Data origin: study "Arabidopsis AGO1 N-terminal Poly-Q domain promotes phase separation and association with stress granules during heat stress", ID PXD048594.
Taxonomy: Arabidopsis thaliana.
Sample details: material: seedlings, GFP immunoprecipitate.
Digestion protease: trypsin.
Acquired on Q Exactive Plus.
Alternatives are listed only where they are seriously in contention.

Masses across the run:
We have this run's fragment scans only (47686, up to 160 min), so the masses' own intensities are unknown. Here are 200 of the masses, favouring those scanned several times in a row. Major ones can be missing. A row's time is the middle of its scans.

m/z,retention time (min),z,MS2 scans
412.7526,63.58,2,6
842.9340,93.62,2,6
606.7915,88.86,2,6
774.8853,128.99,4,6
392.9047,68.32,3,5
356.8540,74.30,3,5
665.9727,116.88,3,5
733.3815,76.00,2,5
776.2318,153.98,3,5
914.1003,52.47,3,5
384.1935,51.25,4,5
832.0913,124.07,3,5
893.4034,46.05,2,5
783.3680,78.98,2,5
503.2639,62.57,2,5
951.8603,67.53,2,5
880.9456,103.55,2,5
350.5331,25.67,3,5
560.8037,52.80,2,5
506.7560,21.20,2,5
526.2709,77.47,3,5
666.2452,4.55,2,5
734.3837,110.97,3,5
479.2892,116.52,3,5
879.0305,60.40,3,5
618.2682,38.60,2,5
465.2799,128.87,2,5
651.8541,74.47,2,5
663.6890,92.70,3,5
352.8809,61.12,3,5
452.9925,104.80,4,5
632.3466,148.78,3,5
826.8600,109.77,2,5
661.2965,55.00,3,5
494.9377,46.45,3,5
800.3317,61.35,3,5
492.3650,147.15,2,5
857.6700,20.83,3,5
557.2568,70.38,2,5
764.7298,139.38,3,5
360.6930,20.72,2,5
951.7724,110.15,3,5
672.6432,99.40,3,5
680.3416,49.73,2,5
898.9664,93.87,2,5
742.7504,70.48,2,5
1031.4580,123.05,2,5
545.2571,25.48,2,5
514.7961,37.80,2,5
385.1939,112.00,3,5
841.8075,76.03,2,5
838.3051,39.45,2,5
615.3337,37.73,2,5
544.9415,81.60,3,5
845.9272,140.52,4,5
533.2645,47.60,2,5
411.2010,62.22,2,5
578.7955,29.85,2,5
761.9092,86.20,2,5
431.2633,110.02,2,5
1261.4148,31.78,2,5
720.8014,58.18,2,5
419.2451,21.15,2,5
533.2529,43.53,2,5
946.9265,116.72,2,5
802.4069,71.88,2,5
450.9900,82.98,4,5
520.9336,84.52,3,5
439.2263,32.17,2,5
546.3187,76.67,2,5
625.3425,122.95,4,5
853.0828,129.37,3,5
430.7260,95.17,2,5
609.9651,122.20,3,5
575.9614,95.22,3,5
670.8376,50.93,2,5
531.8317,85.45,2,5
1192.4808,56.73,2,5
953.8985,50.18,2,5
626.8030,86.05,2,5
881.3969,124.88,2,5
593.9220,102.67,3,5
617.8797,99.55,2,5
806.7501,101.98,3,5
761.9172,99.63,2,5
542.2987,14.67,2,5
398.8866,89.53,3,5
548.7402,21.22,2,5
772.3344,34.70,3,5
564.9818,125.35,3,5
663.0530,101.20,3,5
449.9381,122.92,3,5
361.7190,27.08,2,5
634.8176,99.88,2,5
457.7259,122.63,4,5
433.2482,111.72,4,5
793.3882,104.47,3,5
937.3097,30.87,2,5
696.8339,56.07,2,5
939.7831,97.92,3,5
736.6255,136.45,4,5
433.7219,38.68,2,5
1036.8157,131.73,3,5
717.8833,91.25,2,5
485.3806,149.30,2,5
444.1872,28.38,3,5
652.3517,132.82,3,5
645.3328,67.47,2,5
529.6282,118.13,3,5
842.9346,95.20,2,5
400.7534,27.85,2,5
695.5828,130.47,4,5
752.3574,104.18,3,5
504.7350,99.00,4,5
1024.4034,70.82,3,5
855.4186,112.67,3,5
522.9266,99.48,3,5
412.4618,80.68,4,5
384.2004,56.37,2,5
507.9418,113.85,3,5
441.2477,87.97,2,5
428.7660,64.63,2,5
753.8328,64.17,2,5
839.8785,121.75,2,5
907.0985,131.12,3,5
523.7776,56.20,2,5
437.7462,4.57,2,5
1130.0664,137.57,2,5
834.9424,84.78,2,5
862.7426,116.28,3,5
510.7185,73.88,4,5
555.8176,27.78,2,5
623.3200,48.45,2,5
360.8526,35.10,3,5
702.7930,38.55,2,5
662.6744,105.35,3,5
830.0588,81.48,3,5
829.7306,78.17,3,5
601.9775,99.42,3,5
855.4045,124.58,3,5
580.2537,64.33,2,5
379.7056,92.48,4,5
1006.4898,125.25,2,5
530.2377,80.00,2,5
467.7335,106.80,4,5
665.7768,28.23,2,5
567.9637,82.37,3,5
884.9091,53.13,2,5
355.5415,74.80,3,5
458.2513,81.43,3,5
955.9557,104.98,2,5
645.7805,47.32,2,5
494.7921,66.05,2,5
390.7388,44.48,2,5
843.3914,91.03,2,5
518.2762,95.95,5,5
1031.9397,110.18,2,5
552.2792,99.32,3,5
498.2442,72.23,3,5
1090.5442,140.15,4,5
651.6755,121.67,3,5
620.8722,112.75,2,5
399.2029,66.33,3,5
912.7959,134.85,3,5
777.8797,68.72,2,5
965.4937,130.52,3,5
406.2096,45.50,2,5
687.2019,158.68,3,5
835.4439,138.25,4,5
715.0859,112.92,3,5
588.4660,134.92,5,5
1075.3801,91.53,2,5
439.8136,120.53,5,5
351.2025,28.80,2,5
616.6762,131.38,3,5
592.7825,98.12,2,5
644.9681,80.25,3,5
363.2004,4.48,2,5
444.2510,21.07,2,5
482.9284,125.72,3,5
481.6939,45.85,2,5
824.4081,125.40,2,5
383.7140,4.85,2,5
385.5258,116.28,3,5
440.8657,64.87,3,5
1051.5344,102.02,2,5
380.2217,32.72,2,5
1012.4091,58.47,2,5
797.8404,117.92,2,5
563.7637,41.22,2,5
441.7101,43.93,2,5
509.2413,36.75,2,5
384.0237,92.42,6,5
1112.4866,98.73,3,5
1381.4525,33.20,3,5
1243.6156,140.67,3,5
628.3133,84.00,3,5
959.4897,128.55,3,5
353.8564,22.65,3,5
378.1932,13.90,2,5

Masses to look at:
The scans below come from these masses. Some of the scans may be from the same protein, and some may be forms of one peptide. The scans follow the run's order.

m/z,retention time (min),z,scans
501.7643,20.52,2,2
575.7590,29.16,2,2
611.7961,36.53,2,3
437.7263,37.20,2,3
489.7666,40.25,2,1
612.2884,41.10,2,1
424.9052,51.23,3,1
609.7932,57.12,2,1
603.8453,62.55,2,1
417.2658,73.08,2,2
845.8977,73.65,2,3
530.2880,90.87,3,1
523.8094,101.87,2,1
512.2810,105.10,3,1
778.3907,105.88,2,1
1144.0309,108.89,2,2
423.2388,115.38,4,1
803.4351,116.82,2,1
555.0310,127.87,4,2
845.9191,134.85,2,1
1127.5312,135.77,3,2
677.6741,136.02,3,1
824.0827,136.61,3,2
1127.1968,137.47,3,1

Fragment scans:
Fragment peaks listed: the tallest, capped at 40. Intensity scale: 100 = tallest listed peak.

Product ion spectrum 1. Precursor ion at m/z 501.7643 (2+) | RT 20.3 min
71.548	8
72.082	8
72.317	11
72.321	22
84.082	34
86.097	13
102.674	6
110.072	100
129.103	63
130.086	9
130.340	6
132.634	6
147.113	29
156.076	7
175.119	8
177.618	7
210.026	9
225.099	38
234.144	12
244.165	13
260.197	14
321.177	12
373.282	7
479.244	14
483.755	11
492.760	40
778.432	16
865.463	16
Interpreted peaks: y1 at 147.113; y2 at 234.144; y3 at 321.177; y5 at 479.244; y8 at 778.432; y9 at 865.463; b2 at 225.099; y1-H2O at 129.103; y1-NH3 at 130.086; prec-H2O++ at 492.760; imm(V) at 72.082; imm(K-NH3) at 84.082; imm(L/I) at 86.097; imm(H) at 110.072
Rank 1: HSSVIASSSK
Probability correct: 99%

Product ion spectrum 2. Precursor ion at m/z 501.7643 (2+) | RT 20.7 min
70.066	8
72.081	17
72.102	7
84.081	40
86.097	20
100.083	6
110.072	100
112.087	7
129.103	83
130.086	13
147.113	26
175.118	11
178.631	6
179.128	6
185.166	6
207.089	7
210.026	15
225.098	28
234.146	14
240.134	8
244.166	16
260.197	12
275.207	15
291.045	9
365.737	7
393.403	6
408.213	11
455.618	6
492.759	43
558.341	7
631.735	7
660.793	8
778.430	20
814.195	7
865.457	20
Same precursor as scan 1 and at about the same time. Recurring here: that scan's b2, y1, y2, y8 and y9.
Interpreted peaks: y1 at 147.113; y2 at 234.146; y4 at 408.213; y8 at 778.430; y9 at 865.457; b2 at 225.098; y1-H2O at 129.103; y1-NH3 at 130.086; b2-H2O at 207.089; prec-H2O++ at 492.759; imm(V) at 72.081; imm(K-NH3) at 84.081; imm(L/I) at 86.097; imm(H) at 110.072
Rank 1: HSSVIASSSK
Probability correct: 99%

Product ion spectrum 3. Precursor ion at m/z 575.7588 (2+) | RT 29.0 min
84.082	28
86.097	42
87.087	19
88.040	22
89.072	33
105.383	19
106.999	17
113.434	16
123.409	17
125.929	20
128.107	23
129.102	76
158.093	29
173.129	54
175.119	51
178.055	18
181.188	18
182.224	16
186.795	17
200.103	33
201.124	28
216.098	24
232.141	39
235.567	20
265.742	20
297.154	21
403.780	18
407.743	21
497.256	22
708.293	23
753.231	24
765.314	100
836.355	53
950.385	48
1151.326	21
Interpreted peaks: y1 at 175.119; y2 at 232.141; y6 at 708.293; y7 at 765.314; y8 at 836.355; y9 at 950.385; b2 at 201.124; y1-NH3 at 158.093; b3-H2O at 297.154; a2 at 173.129; TN internal at 216.098
Rank 1: VTNAGC[Carbamidomethyl]C[Carbamidomethyl]GVGR
Probability correct: 99%

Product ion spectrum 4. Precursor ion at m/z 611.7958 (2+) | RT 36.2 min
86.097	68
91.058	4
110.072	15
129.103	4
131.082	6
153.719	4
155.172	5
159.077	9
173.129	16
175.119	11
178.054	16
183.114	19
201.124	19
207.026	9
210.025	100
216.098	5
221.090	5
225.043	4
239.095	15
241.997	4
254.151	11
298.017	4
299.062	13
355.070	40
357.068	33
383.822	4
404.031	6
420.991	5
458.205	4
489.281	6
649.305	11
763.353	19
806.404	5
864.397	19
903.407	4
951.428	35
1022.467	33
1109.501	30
Interpreted peaks: y1 at 175.119; y4 at 489.281; y5 at 649.305; y6 at 763.353; y7 at 864.397; y8 at 951.428; y9 at 1022.467; y10 at 1109.501; b2 at 201.124; b2-H2O at 183.114; b3-H2O at 254.151; a2 at 173.129; SA-CO internal at 131.082; SA internal at 159.077; TN internal at 216.098; imm(L/I) at 86.097
Rank 1: ISASTNC[Carbamidomethyl]NTVR
Probability correct: 99%

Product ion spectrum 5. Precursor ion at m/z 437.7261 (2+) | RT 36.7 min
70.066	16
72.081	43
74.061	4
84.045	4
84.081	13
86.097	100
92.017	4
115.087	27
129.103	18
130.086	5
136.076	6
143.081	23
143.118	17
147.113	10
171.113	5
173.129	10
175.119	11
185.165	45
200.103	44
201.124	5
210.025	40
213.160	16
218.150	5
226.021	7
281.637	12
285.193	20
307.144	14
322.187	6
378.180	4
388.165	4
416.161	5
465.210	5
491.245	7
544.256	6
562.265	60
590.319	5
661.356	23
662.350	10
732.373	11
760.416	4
Interpreted peaks: y1 at 147.113; y2 at 307.144; y3 at 378.180; y4 at 465.210; y5 at 562.265; y5++ at 281.637; y7 at 732.373; b2 at 143.081; b3 at 200.103; y1-H2O at 129.103; y1-NH3 at 130.086; y5-H2O at 544.256; a2 at 115.087; GL-CO internal at 143.118; GL internal at 171.113; PSAC[Carbamidomethyl] internal at 416.161; imm(P) at 70.066; imm(K-NH3) at 84.081; imm(L/I) at 86.097
Rank 1: AAGLPSAC[Carbamidomethyl]K
Probability correct: 99%

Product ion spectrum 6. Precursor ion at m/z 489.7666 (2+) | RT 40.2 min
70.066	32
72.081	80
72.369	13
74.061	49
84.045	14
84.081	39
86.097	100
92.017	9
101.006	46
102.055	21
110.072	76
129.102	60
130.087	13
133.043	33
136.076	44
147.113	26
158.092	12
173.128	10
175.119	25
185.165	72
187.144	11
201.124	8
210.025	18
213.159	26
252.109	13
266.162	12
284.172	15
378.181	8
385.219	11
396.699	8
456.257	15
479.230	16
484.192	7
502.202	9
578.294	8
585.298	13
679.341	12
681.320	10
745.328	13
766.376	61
Interpreted peaks: y1 at 147.113; y3 at 378.181; y4 at 479.230; y5 at 578.294; y6 at 679.341; y7 at 766.376; b2 at 213.159; y1-H2O at 129.102; y1-NH3 at 130.087; y2-NH3 at 201.124; a2 at 185.165; imm(V) at 72.081; imm(T) at 74.061; imm(K-NH3) at 84.081; imm(L/I) at 86.097; imm(C(cam)) at 133.043
Rank 1: VLSTVTC[Carbamidomethyl]AK
Probability correct: 99%

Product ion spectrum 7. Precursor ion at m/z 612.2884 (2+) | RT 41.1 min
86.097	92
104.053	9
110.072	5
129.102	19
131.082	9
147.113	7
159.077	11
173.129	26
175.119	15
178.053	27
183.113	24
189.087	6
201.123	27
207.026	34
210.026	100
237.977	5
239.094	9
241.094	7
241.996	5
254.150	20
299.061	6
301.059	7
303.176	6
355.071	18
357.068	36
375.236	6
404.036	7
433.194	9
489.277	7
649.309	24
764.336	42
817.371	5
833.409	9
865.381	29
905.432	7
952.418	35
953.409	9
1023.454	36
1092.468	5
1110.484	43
Compared with scan 4, the neutral mass is about 0.99 Da heavier. Shared peaks include scan 4's b2, y1, y4 and y5. Moved by the same mass: that scan's y6 to 764.336, y7 to 865.381, y8 to 952.418, y9 to 1023.454, y10 to 1110.484.
Interpreted peaks: y1 at 175.119; y3 at 375.236; y4 at 489.277; y5 at 649.309; y6 at 764.336; y7 at 865.381; y7++ at 433.194; y8 at 952.418; y9 at 1023.454; y10 at 1110.484; b2 at 201.123; y10-H2O at 1092.468; b2-H2O at 183.113; b3-H2O at 254.150; a2 at 173.129; SA-CO internal at 131.082; SA internal at 159.077; ST internal at 189.087; imm(L/I) at 86.097
Rank 1: ISASTN[Deamidated]C[Carbamidomethyl]NTVR
Probability correct: 99%

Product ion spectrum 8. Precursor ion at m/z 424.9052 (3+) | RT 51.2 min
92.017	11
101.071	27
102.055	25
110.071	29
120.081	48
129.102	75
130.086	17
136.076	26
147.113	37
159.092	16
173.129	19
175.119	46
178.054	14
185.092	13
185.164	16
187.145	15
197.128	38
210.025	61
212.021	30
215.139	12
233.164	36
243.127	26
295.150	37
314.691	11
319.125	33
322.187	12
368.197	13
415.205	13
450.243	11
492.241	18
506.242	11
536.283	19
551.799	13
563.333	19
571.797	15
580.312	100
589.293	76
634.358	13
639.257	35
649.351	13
Interpreted peaks: y1 at 175.119; y9++ at 551.799; y10++ at 580.312; y10-NH3++ at 571.797; imm(Q) at 101.071; imm(E) at 102.055
Rank 1: IGNRVQESTLR
Probability correct: 90%

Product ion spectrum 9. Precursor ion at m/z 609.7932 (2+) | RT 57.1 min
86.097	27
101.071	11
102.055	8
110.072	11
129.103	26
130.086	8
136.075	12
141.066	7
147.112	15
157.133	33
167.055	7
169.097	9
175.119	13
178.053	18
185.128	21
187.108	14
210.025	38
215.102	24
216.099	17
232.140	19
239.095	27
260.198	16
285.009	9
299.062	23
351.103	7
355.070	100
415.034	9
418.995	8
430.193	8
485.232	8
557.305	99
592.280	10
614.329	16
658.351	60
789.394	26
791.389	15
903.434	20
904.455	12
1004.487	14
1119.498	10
Interpreted peaks: y1 at 175.119; y2 at 232.140; y5 at 557.305; y6 at 658.351; y7 at 789.394; y8 at 903.434; y9 at 1004.487; b2 at 215.102; b4 at 430.193; a2 at 187.108; imm(E) at 102.055
Rank 1: VDTNMTPVEGR
Probability correct: 99%

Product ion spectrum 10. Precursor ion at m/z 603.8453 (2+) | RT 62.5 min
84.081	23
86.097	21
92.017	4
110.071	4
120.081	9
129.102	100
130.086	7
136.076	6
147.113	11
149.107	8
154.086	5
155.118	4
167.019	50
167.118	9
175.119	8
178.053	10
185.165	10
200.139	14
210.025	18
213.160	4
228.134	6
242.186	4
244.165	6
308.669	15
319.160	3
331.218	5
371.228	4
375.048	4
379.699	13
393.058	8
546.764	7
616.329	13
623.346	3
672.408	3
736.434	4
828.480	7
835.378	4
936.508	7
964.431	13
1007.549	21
Interpreted peaks: y1 at 147.113; y5 at 623.346; y6 at 736.434; y8 at 936.508; y9 at 1007.549; b2 at 200.139; y1-H2O at 129.102; y1-NH3 at 130.086; imm(K-NH3) at 84.081; imm(L/I) at 86.097; imm(F) at 120.081
Rank 1: AKAAEIFSNKK
Probability correct: 99%

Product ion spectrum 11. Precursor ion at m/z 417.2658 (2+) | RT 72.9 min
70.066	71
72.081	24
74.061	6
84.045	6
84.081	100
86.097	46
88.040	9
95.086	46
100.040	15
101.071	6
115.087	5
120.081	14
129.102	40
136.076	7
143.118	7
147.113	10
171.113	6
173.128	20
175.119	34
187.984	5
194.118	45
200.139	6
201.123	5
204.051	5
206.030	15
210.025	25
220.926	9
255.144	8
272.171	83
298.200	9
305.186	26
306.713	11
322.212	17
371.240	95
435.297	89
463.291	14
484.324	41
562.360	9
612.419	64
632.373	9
Interpreted peaks: none made
Rank 1: unassigned

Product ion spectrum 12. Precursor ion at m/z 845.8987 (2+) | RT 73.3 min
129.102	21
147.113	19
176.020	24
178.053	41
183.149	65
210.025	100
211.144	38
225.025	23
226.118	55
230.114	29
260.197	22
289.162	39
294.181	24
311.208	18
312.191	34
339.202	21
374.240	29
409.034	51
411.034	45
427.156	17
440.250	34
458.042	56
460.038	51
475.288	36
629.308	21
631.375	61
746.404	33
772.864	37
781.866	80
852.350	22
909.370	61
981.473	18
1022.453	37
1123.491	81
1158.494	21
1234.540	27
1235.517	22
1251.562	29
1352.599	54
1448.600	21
Interpreted peaks: y1 at 147.113; y2 at 260.197; y3 at 374.240; y4 at 475.288; y6 at 631.375; y7 at 746.404; y10 at 1123.491; y12 at 1352.599; y14++ at 781.866; b3 at 226.118; b4 at 339.202; b5 at 440.250; y1-H2O at 129.102; y14-H2O++ at 772.864; a4 at 311.208; PL-CO internal at 183.149; PL internal at 211.144; TQ internal at 230.114; PLT-H2O internal at 294.181; PLT internal at 312.191
Rank 1: GAPLTQGC[Carbamidomethyl]C[Carbamidomethyl]N[Deamidated]GVTNLK
Probability correct: 99%

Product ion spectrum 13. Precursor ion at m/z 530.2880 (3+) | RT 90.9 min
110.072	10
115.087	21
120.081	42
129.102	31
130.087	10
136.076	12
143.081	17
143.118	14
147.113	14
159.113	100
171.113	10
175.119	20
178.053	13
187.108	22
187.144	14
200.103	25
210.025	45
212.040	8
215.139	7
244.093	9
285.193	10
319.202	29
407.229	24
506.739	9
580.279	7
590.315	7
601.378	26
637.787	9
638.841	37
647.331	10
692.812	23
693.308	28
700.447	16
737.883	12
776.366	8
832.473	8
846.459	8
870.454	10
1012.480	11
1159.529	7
Against scan 5, the neutral mass is about 714.40 Da heavier. The peaks in common include that scan's b2, b3 and y1. Shifted by that mass, divided by the ion's charge: scan 5's y5++ to 638.841 (y11++ here).
Interpreted peaks: y1 at 147.113; y3 at 407.229; y10++ at 590.315; y11++ at 638.841; b2 at 143.081; b3 at 200.103; y1-H2O at 129.102; y1-NH3 at 130.087; a2 at 115.087; imm(Y) at 136.076
Rank 1: AAGLPSAC[Carbamidomethyl]KVNIPYK
Probability correct: 90%

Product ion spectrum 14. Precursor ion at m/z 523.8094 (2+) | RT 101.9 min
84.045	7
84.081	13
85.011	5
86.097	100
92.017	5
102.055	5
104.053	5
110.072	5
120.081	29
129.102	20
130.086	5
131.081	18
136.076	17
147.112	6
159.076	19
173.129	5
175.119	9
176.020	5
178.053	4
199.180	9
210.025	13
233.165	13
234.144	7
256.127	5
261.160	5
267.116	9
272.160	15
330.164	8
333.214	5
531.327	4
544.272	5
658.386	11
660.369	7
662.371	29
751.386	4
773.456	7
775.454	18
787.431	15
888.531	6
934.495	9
Interpreted peaks: y1 at 147.112; y2 at 234.144; y3 at 333.214; y6 at 662.371; y7 at 775.454; y8 at 888.531; b2 at 159.076; b3 at 272.160; y1-H2O at 129.102; y1-NH3 at 130.086; a2 at 131.081; LSE internal at 330.164; imm(E-H2O) at 84.045; imm(K-NH3) at 84.081; imm(L/I) at 86.097; imm(E) at 102.055
Rank 1: SALLSELVSK
Probability correct: 99%

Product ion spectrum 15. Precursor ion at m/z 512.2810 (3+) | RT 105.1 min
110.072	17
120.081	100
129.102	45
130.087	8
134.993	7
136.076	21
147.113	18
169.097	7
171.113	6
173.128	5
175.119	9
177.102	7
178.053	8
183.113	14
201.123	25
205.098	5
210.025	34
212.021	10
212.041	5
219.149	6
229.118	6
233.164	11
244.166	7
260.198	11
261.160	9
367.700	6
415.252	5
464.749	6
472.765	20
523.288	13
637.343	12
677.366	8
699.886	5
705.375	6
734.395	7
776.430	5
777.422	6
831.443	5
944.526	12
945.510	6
Interpreted peaks: y1 at 147.113; y5 at 677.366; y6 at 776.430; y8 at 944.526; y8++ at 472.765; y9++ at 523.288; b2 at 229.118; y1-H2O at 129.102; y1-NH3 at 130.087; a2 at 201.123; PA internal at 169.097; AV internal at 171.113; FL-CO internal at 233.164; FL internal at 261.160; imm(F) at 120.081
Rank 1: EVFLTPAVLKEC[Carbamidomethyl]K picked at isotope +1
Probability correct: 90%

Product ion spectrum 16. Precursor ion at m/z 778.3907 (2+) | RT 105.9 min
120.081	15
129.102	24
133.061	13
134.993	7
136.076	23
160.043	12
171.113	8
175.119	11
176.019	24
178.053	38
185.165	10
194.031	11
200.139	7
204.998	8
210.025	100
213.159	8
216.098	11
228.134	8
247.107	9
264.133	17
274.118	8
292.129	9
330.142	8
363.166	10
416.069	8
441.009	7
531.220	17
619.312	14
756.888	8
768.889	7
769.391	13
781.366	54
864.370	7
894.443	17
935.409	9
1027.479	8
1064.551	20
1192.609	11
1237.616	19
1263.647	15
Interpreted peaks: y1 at 175.119; y6 at 781.366; y7 at 894.443; y9 at 1064.551; y10 at 1192.609; y11 at 1263.647; b2 at 292.129; b3 at 363.166; b2-H2O at 274.118; b5-NH3 at 531.220; a2 at 264.133; prec-H2O++ at 768.889; imm(Y) at 136.076; prec-H2O++ 13C at 769.391
Rank 1: QYAQGLIPNTYMR picked at isotope +1
Probability correct: 99%

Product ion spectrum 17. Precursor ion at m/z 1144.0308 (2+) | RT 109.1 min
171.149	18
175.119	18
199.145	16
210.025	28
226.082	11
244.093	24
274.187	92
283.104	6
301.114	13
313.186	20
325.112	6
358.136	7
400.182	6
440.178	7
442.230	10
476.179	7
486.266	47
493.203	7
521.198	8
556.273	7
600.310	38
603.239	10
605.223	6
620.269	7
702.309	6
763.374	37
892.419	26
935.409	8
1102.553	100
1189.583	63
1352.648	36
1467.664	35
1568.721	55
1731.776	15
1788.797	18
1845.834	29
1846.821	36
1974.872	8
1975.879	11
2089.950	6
Interpreted peaks: y1 at 175.119; y2 at 274.187; y4 at 486.266; y5 at 600.310; y6 at 763.374; y7 at 892.419; y9 at 1102.553; y10 at 1189.583; y11 at 1352.648; y12 at 1467.664; y13 at 1568.721; y14 at 1731.776; y15 at 1788.797; y16 at 1845.834; y17 at 1974.872; b2 at 199.145; b3 at 313.186; b4 at 442.230; b6 at 556.273; b9 at 935.409; b7-NH3 at 702.309; a2 at 171.149; NE-H2O internal at 226.082; NE internal at 244.093; NEG-H2O internal at 283.104; NEG internal at 301.114; NEGG internal at 358.136; VNEG internal at 400.182; y17 13C at 1975.879
Rank 1: VVNEGGYTDYSPIEYNPDVR
Probability correct: 99%

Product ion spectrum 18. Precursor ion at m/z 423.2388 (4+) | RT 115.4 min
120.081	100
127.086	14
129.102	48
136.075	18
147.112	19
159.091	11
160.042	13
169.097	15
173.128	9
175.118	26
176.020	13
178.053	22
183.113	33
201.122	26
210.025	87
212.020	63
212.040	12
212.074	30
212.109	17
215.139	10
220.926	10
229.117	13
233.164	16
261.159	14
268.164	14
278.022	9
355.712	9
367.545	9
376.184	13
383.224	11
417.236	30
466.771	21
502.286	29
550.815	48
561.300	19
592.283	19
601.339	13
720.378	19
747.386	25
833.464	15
Interpreted peaks: y1 at 175.118; y4 at 592.283; y5 at 720.378; y6 at 833.464; y6++ at 417.236; y7++ at 466.771; y8++ at 502.286; y9++ at 550.815; y9+++ at 367.545; y10++ at 601.339; b2 at 229.117; b3 at 376.184; a2 at 201.122; PA internal at 169.097; LT internal at 215.139; FL-CO internal at 233.164; FL internal at 261.159; PAV internal at 268.164; imm(F) at 120.081
Rank 1: EVFLTPAVLKEC[Carbamidomethyl]KR
Probability correct: 99%

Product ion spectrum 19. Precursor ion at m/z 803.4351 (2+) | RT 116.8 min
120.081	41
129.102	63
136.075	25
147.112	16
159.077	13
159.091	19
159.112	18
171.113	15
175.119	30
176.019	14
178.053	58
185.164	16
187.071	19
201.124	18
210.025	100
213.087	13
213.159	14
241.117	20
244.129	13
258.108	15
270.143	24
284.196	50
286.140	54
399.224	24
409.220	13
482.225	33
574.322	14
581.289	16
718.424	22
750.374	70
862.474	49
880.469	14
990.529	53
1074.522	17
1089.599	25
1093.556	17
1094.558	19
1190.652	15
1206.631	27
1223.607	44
Interpreted peaks: y1 at 147.112; y6 at 574.322; y11 at 1223.607; b2 at 171.113; b3 at 284.196; y1-H2O at 129.102; y4-NH3 at 399.224; imm(F) at 120.081
Rank 1: LGLVTQC[Carbamidomethyl]FLTGPATK
Probability correct: 90%

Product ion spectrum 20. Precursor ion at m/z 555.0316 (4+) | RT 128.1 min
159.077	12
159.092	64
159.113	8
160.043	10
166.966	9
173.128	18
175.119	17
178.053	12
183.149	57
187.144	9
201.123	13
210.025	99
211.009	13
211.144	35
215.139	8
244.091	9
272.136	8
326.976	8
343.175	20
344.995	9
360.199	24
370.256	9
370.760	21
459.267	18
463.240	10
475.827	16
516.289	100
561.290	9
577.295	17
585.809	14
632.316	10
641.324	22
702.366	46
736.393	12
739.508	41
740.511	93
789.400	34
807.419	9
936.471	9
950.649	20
Interpreted peaks: y1 at 175.119; y3 at 360.199; y4 at 459.267; y5 at 516.289; y6 at 702.366; y7 at 789.400; y8 at 936.471; b2 at 215.139; b9++ at 463.240; b11++ at 577.295; b12++ at 641.324; y2-NH3 at 272.136; y3-NH3 at 343.175; b12-H2O++ at 632.316; a2 at 187.144; TG internal at 159.077; SI-CO internal at 173.128; SI internal at 201.123; DQ internal at 244.091; imm(W) at 159.092
Rank 1: LTGKHETASIDQFSWGVANR
Probability correct: 99%

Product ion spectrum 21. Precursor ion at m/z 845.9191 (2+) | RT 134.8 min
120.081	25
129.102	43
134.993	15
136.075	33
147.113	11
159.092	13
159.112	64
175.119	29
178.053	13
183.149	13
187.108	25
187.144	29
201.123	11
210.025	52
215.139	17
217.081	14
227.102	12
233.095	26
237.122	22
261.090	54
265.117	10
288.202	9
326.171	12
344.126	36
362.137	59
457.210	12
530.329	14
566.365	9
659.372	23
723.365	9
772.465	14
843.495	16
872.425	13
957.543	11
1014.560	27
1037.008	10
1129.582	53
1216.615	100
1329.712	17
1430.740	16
Interpreted peaks: y1 at 175.119; y2 at 288.202; y4 at 530.329; y5 at 659.372; y7 at 843.495; y8 at 957.543; y9 at 1014.560; y10 at 1129.582; y11 at 1216.615; y12 at 1329.712; y13 at 1430.740; b2 at 261.090; b3 at 362.137; b3-H2O at 344.126; b4-H2O at 457.210; a2 at 233.095; TL-CO internal at 187.144; LS internal at 201.123; TL internal at 215.139
Rank 1: METLSN[Deamidated]GNAIEELLR
Probability correct: 50%
Also possible: METLSN[Deamidated]GNALEELLR (50%)

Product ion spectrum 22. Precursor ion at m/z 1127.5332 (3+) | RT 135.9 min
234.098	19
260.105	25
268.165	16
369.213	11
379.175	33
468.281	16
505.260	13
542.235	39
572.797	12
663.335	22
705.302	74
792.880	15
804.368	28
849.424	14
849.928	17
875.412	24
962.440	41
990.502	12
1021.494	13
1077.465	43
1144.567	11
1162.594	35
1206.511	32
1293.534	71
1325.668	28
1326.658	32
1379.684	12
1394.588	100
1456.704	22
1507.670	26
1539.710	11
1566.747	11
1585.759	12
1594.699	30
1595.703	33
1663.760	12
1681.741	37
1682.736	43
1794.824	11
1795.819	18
Interpreted peaks: b10 at 990.502; b12 at 1162.594; b13 at 1325.668; b13++ at 663.335; b3-H2O at 268.165; b4-H2O at 369.213; b5-H2O at 468.281; b12-H2O at 1144.567; b12-H2O++ at 572.797
Rank 1: ATLTVDKSSSTAYM[Oxidation]QLSSLTSEDSAVYYC[Carbamidomethyl]AI picked at isotope +2
Probability correct: 60%

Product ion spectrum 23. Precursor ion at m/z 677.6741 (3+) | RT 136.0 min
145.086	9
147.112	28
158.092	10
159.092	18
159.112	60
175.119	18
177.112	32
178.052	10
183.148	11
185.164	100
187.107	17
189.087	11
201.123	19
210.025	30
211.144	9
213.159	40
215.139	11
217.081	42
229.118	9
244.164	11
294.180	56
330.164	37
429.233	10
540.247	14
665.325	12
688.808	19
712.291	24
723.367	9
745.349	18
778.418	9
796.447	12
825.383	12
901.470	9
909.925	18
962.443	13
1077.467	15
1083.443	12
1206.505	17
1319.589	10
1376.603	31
Interpreted peaks: y1 at 147.112; y2 at 294.180; y4 at 540.247; y6 at 712.291; y7 at 825.383; y8 at 962.443; y9 at 1077.467; y10 at 1206.505; y11 at 1319.589; y12 at 1376.603; y12++ at 688.808; y13++ at 745.349; y16++ at 909.925; b2 at 213.159; b4 at 429.233; a2 at 185.164; TD-CO internal at 189.087; VT internal at 201.123; TD internal at 217.081; DI internal at 229.118; TDI internal at 330.164
Rank 1: IVTDILGLEDHLGDMDFK
Probability correct: 99%

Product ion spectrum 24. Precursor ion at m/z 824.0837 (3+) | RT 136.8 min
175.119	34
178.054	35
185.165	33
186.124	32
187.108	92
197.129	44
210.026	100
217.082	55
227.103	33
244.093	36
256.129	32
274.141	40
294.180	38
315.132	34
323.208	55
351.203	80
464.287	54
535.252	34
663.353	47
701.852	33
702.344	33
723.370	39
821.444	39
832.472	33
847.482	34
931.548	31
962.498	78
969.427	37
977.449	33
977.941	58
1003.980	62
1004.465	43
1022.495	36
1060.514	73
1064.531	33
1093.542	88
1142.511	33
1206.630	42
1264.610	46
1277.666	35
Interpreted peaks: y4 at 535.252; y5 at 663.353; y7 at 847.482; y8 at 962.498; y9 at 1093.542; y10 at 1206.630; y11 at 1277.666; y17++ at 1003.980; y18++ at 1060.514; b4 at 351.203; b5 at 464.287; b8 at 821.444; b10 at 1064.531; b12 at 1264.610; a4 at 323.208; PV internal at 197.129; NE internal at 244.093
Rank 1: PGPVIEEVNEEALMDAIKEQMK
Probability correct: 90%

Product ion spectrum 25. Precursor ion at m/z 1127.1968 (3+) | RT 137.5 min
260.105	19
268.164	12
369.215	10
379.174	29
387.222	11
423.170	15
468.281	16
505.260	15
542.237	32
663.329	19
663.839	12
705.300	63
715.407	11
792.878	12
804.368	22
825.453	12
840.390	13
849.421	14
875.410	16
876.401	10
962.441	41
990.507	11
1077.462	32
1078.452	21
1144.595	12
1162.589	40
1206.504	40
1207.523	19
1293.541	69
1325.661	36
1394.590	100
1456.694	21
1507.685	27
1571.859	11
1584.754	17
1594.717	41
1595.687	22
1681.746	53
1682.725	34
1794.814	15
Interpreted peaks: b4 at 387.222; b10 at 990.507; b12 at 1162.589; b13 at 1325.661; b13++ at 663.329; y29-H2O++ at 1594.717; b3-H2O at 268.164; b4-H2O at 369.215; b5-H2O at 468.281
Rank 1: ATLTVDKSSSTAYM[Oxidation]QLSSLTSEDSAVYYC[Carbamidomethyl]AI picked at isotope +1
Probability correct: 60%

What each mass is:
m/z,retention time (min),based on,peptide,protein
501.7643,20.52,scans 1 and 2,HSSVIASSSK,GLN2
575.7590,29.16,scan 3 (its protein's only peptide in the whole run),VTNAGC[Carbamidomethyl]C[Carbamidomethyl]GVGR,At4g18970 (or a close relative) (rests on one peptide)
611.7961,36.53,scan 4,ISASTNC[Carbamidomethyl]NTVR,LTP2
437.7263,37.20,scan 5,AAGLPSAC[Carbamidomethyl]K,LTP2
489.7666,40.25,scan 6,VLSTVTC[Carbamidomethyl]AK,PNP2
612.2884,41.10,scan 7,ISASTN[Deamidated]C[Carbamidomethyl]NTVR,LTP2
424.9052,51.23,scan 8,IGNRVQESTLR,At1g78850
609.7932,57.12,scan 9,VDTNMTPVEGR,AGO2
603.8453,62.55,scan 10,AKAAEIFSNKK,GLN2
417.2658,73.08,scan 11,unknown,-
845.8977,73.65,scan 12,GAPLTQGC[Carbamidomethyl]C[Carbamidomethyl]N[Deamidated]GVTNLK,LTP2
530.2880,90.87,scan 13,AAGLPSAC[Carbamidomethyl]KVNIPYK,LTP2
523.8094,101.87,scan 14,SALLSELVSK,TIF3A1
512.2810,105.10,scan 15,EVFLTPAVLKEC[Carbamidomethyl]K picked at isotope +1,MAGO
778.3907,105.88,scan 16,QYAQGLIPNTYMR picked at isotope +1,PNP2
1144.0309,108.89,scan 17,VVNEGGYTDYSPIEYNPDVR,At1g78850 (or a close relative)
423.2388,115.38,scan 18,EVFLTPAVLKEC[Carbamidomethyl]KR,MAGO
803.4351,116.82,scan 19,LGLVTQC[Carbamidomethyl]FLTGPATK,AGO2
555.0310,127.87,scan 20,LTGKHETASIDQFSWGVANR,GLN2
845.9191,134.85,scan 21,METLSN[Deamidated]GNAIEELLR (I or L uncertain),AGO2
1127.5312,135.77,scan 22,ATLTVDKSSSTAYM[Oxidation]QLSSLTSEDSAVYYC[Carbamidomethyl]AI picked at isotope +2 (uncertain),-
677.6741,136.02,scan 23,IVTDILGLEDHLGDMDFK,PNP2
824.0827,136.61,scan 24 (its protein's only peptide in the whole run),PGPVIEEVNEEALMDAIKEQMK,At4g10480 (rests on one peptide)
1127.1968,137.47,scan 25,ATLTVDKSSSTAYM[Oxidation]QLSSLTSEDSAVYYC[Carbamidomethyl]AI picked at isotope +1 (uncertain),-

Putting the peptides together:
- Scans 1, 2, 10 and 20: 3 peptides of Glutamine synthetase, chloroplastic/mitochondrial (GLN2, Q43127). These scans cover residues 18-27, 166-176 and 350-369 of its 430 residues.
- Scans 4, 5, 7, 12 and 13: 4 peptides of Non-specific lipid-transfer protein 2 (LTP2, Q9S7I3). These scans cover residues 46-61 and 93-118 of its 118 residues.
- Scans 6, 16 and 23: 3 peptides of Polyribonucleotide nucleotidyltransferase 2, mitochondrial (PNP2, Q9S7G6). These scans cover residues 88-96, 114-126 and 533-550 of its 991 residues.
- Scans 8 and 17: 2 peptides of EP1-like glycoprotein 3 (At1g78850, Q9ZVA4). These scans cover residues 32-51 and 78-88 of its 441 residues. 1 of the peptides could also come from a close relative.
- Scans 9, 19 and 21: 3 peptides of Protein argonaute 2 (AGO2, Q9SHF3). These scans cover residues 537-547, 635-649 and 689-703 of its 1014 residues.
- Scans 15 and 18: 2 peptides of Protein mago nashi homolog (MAGO, O23676). These scans cover residues 53-66 of its 150 residues.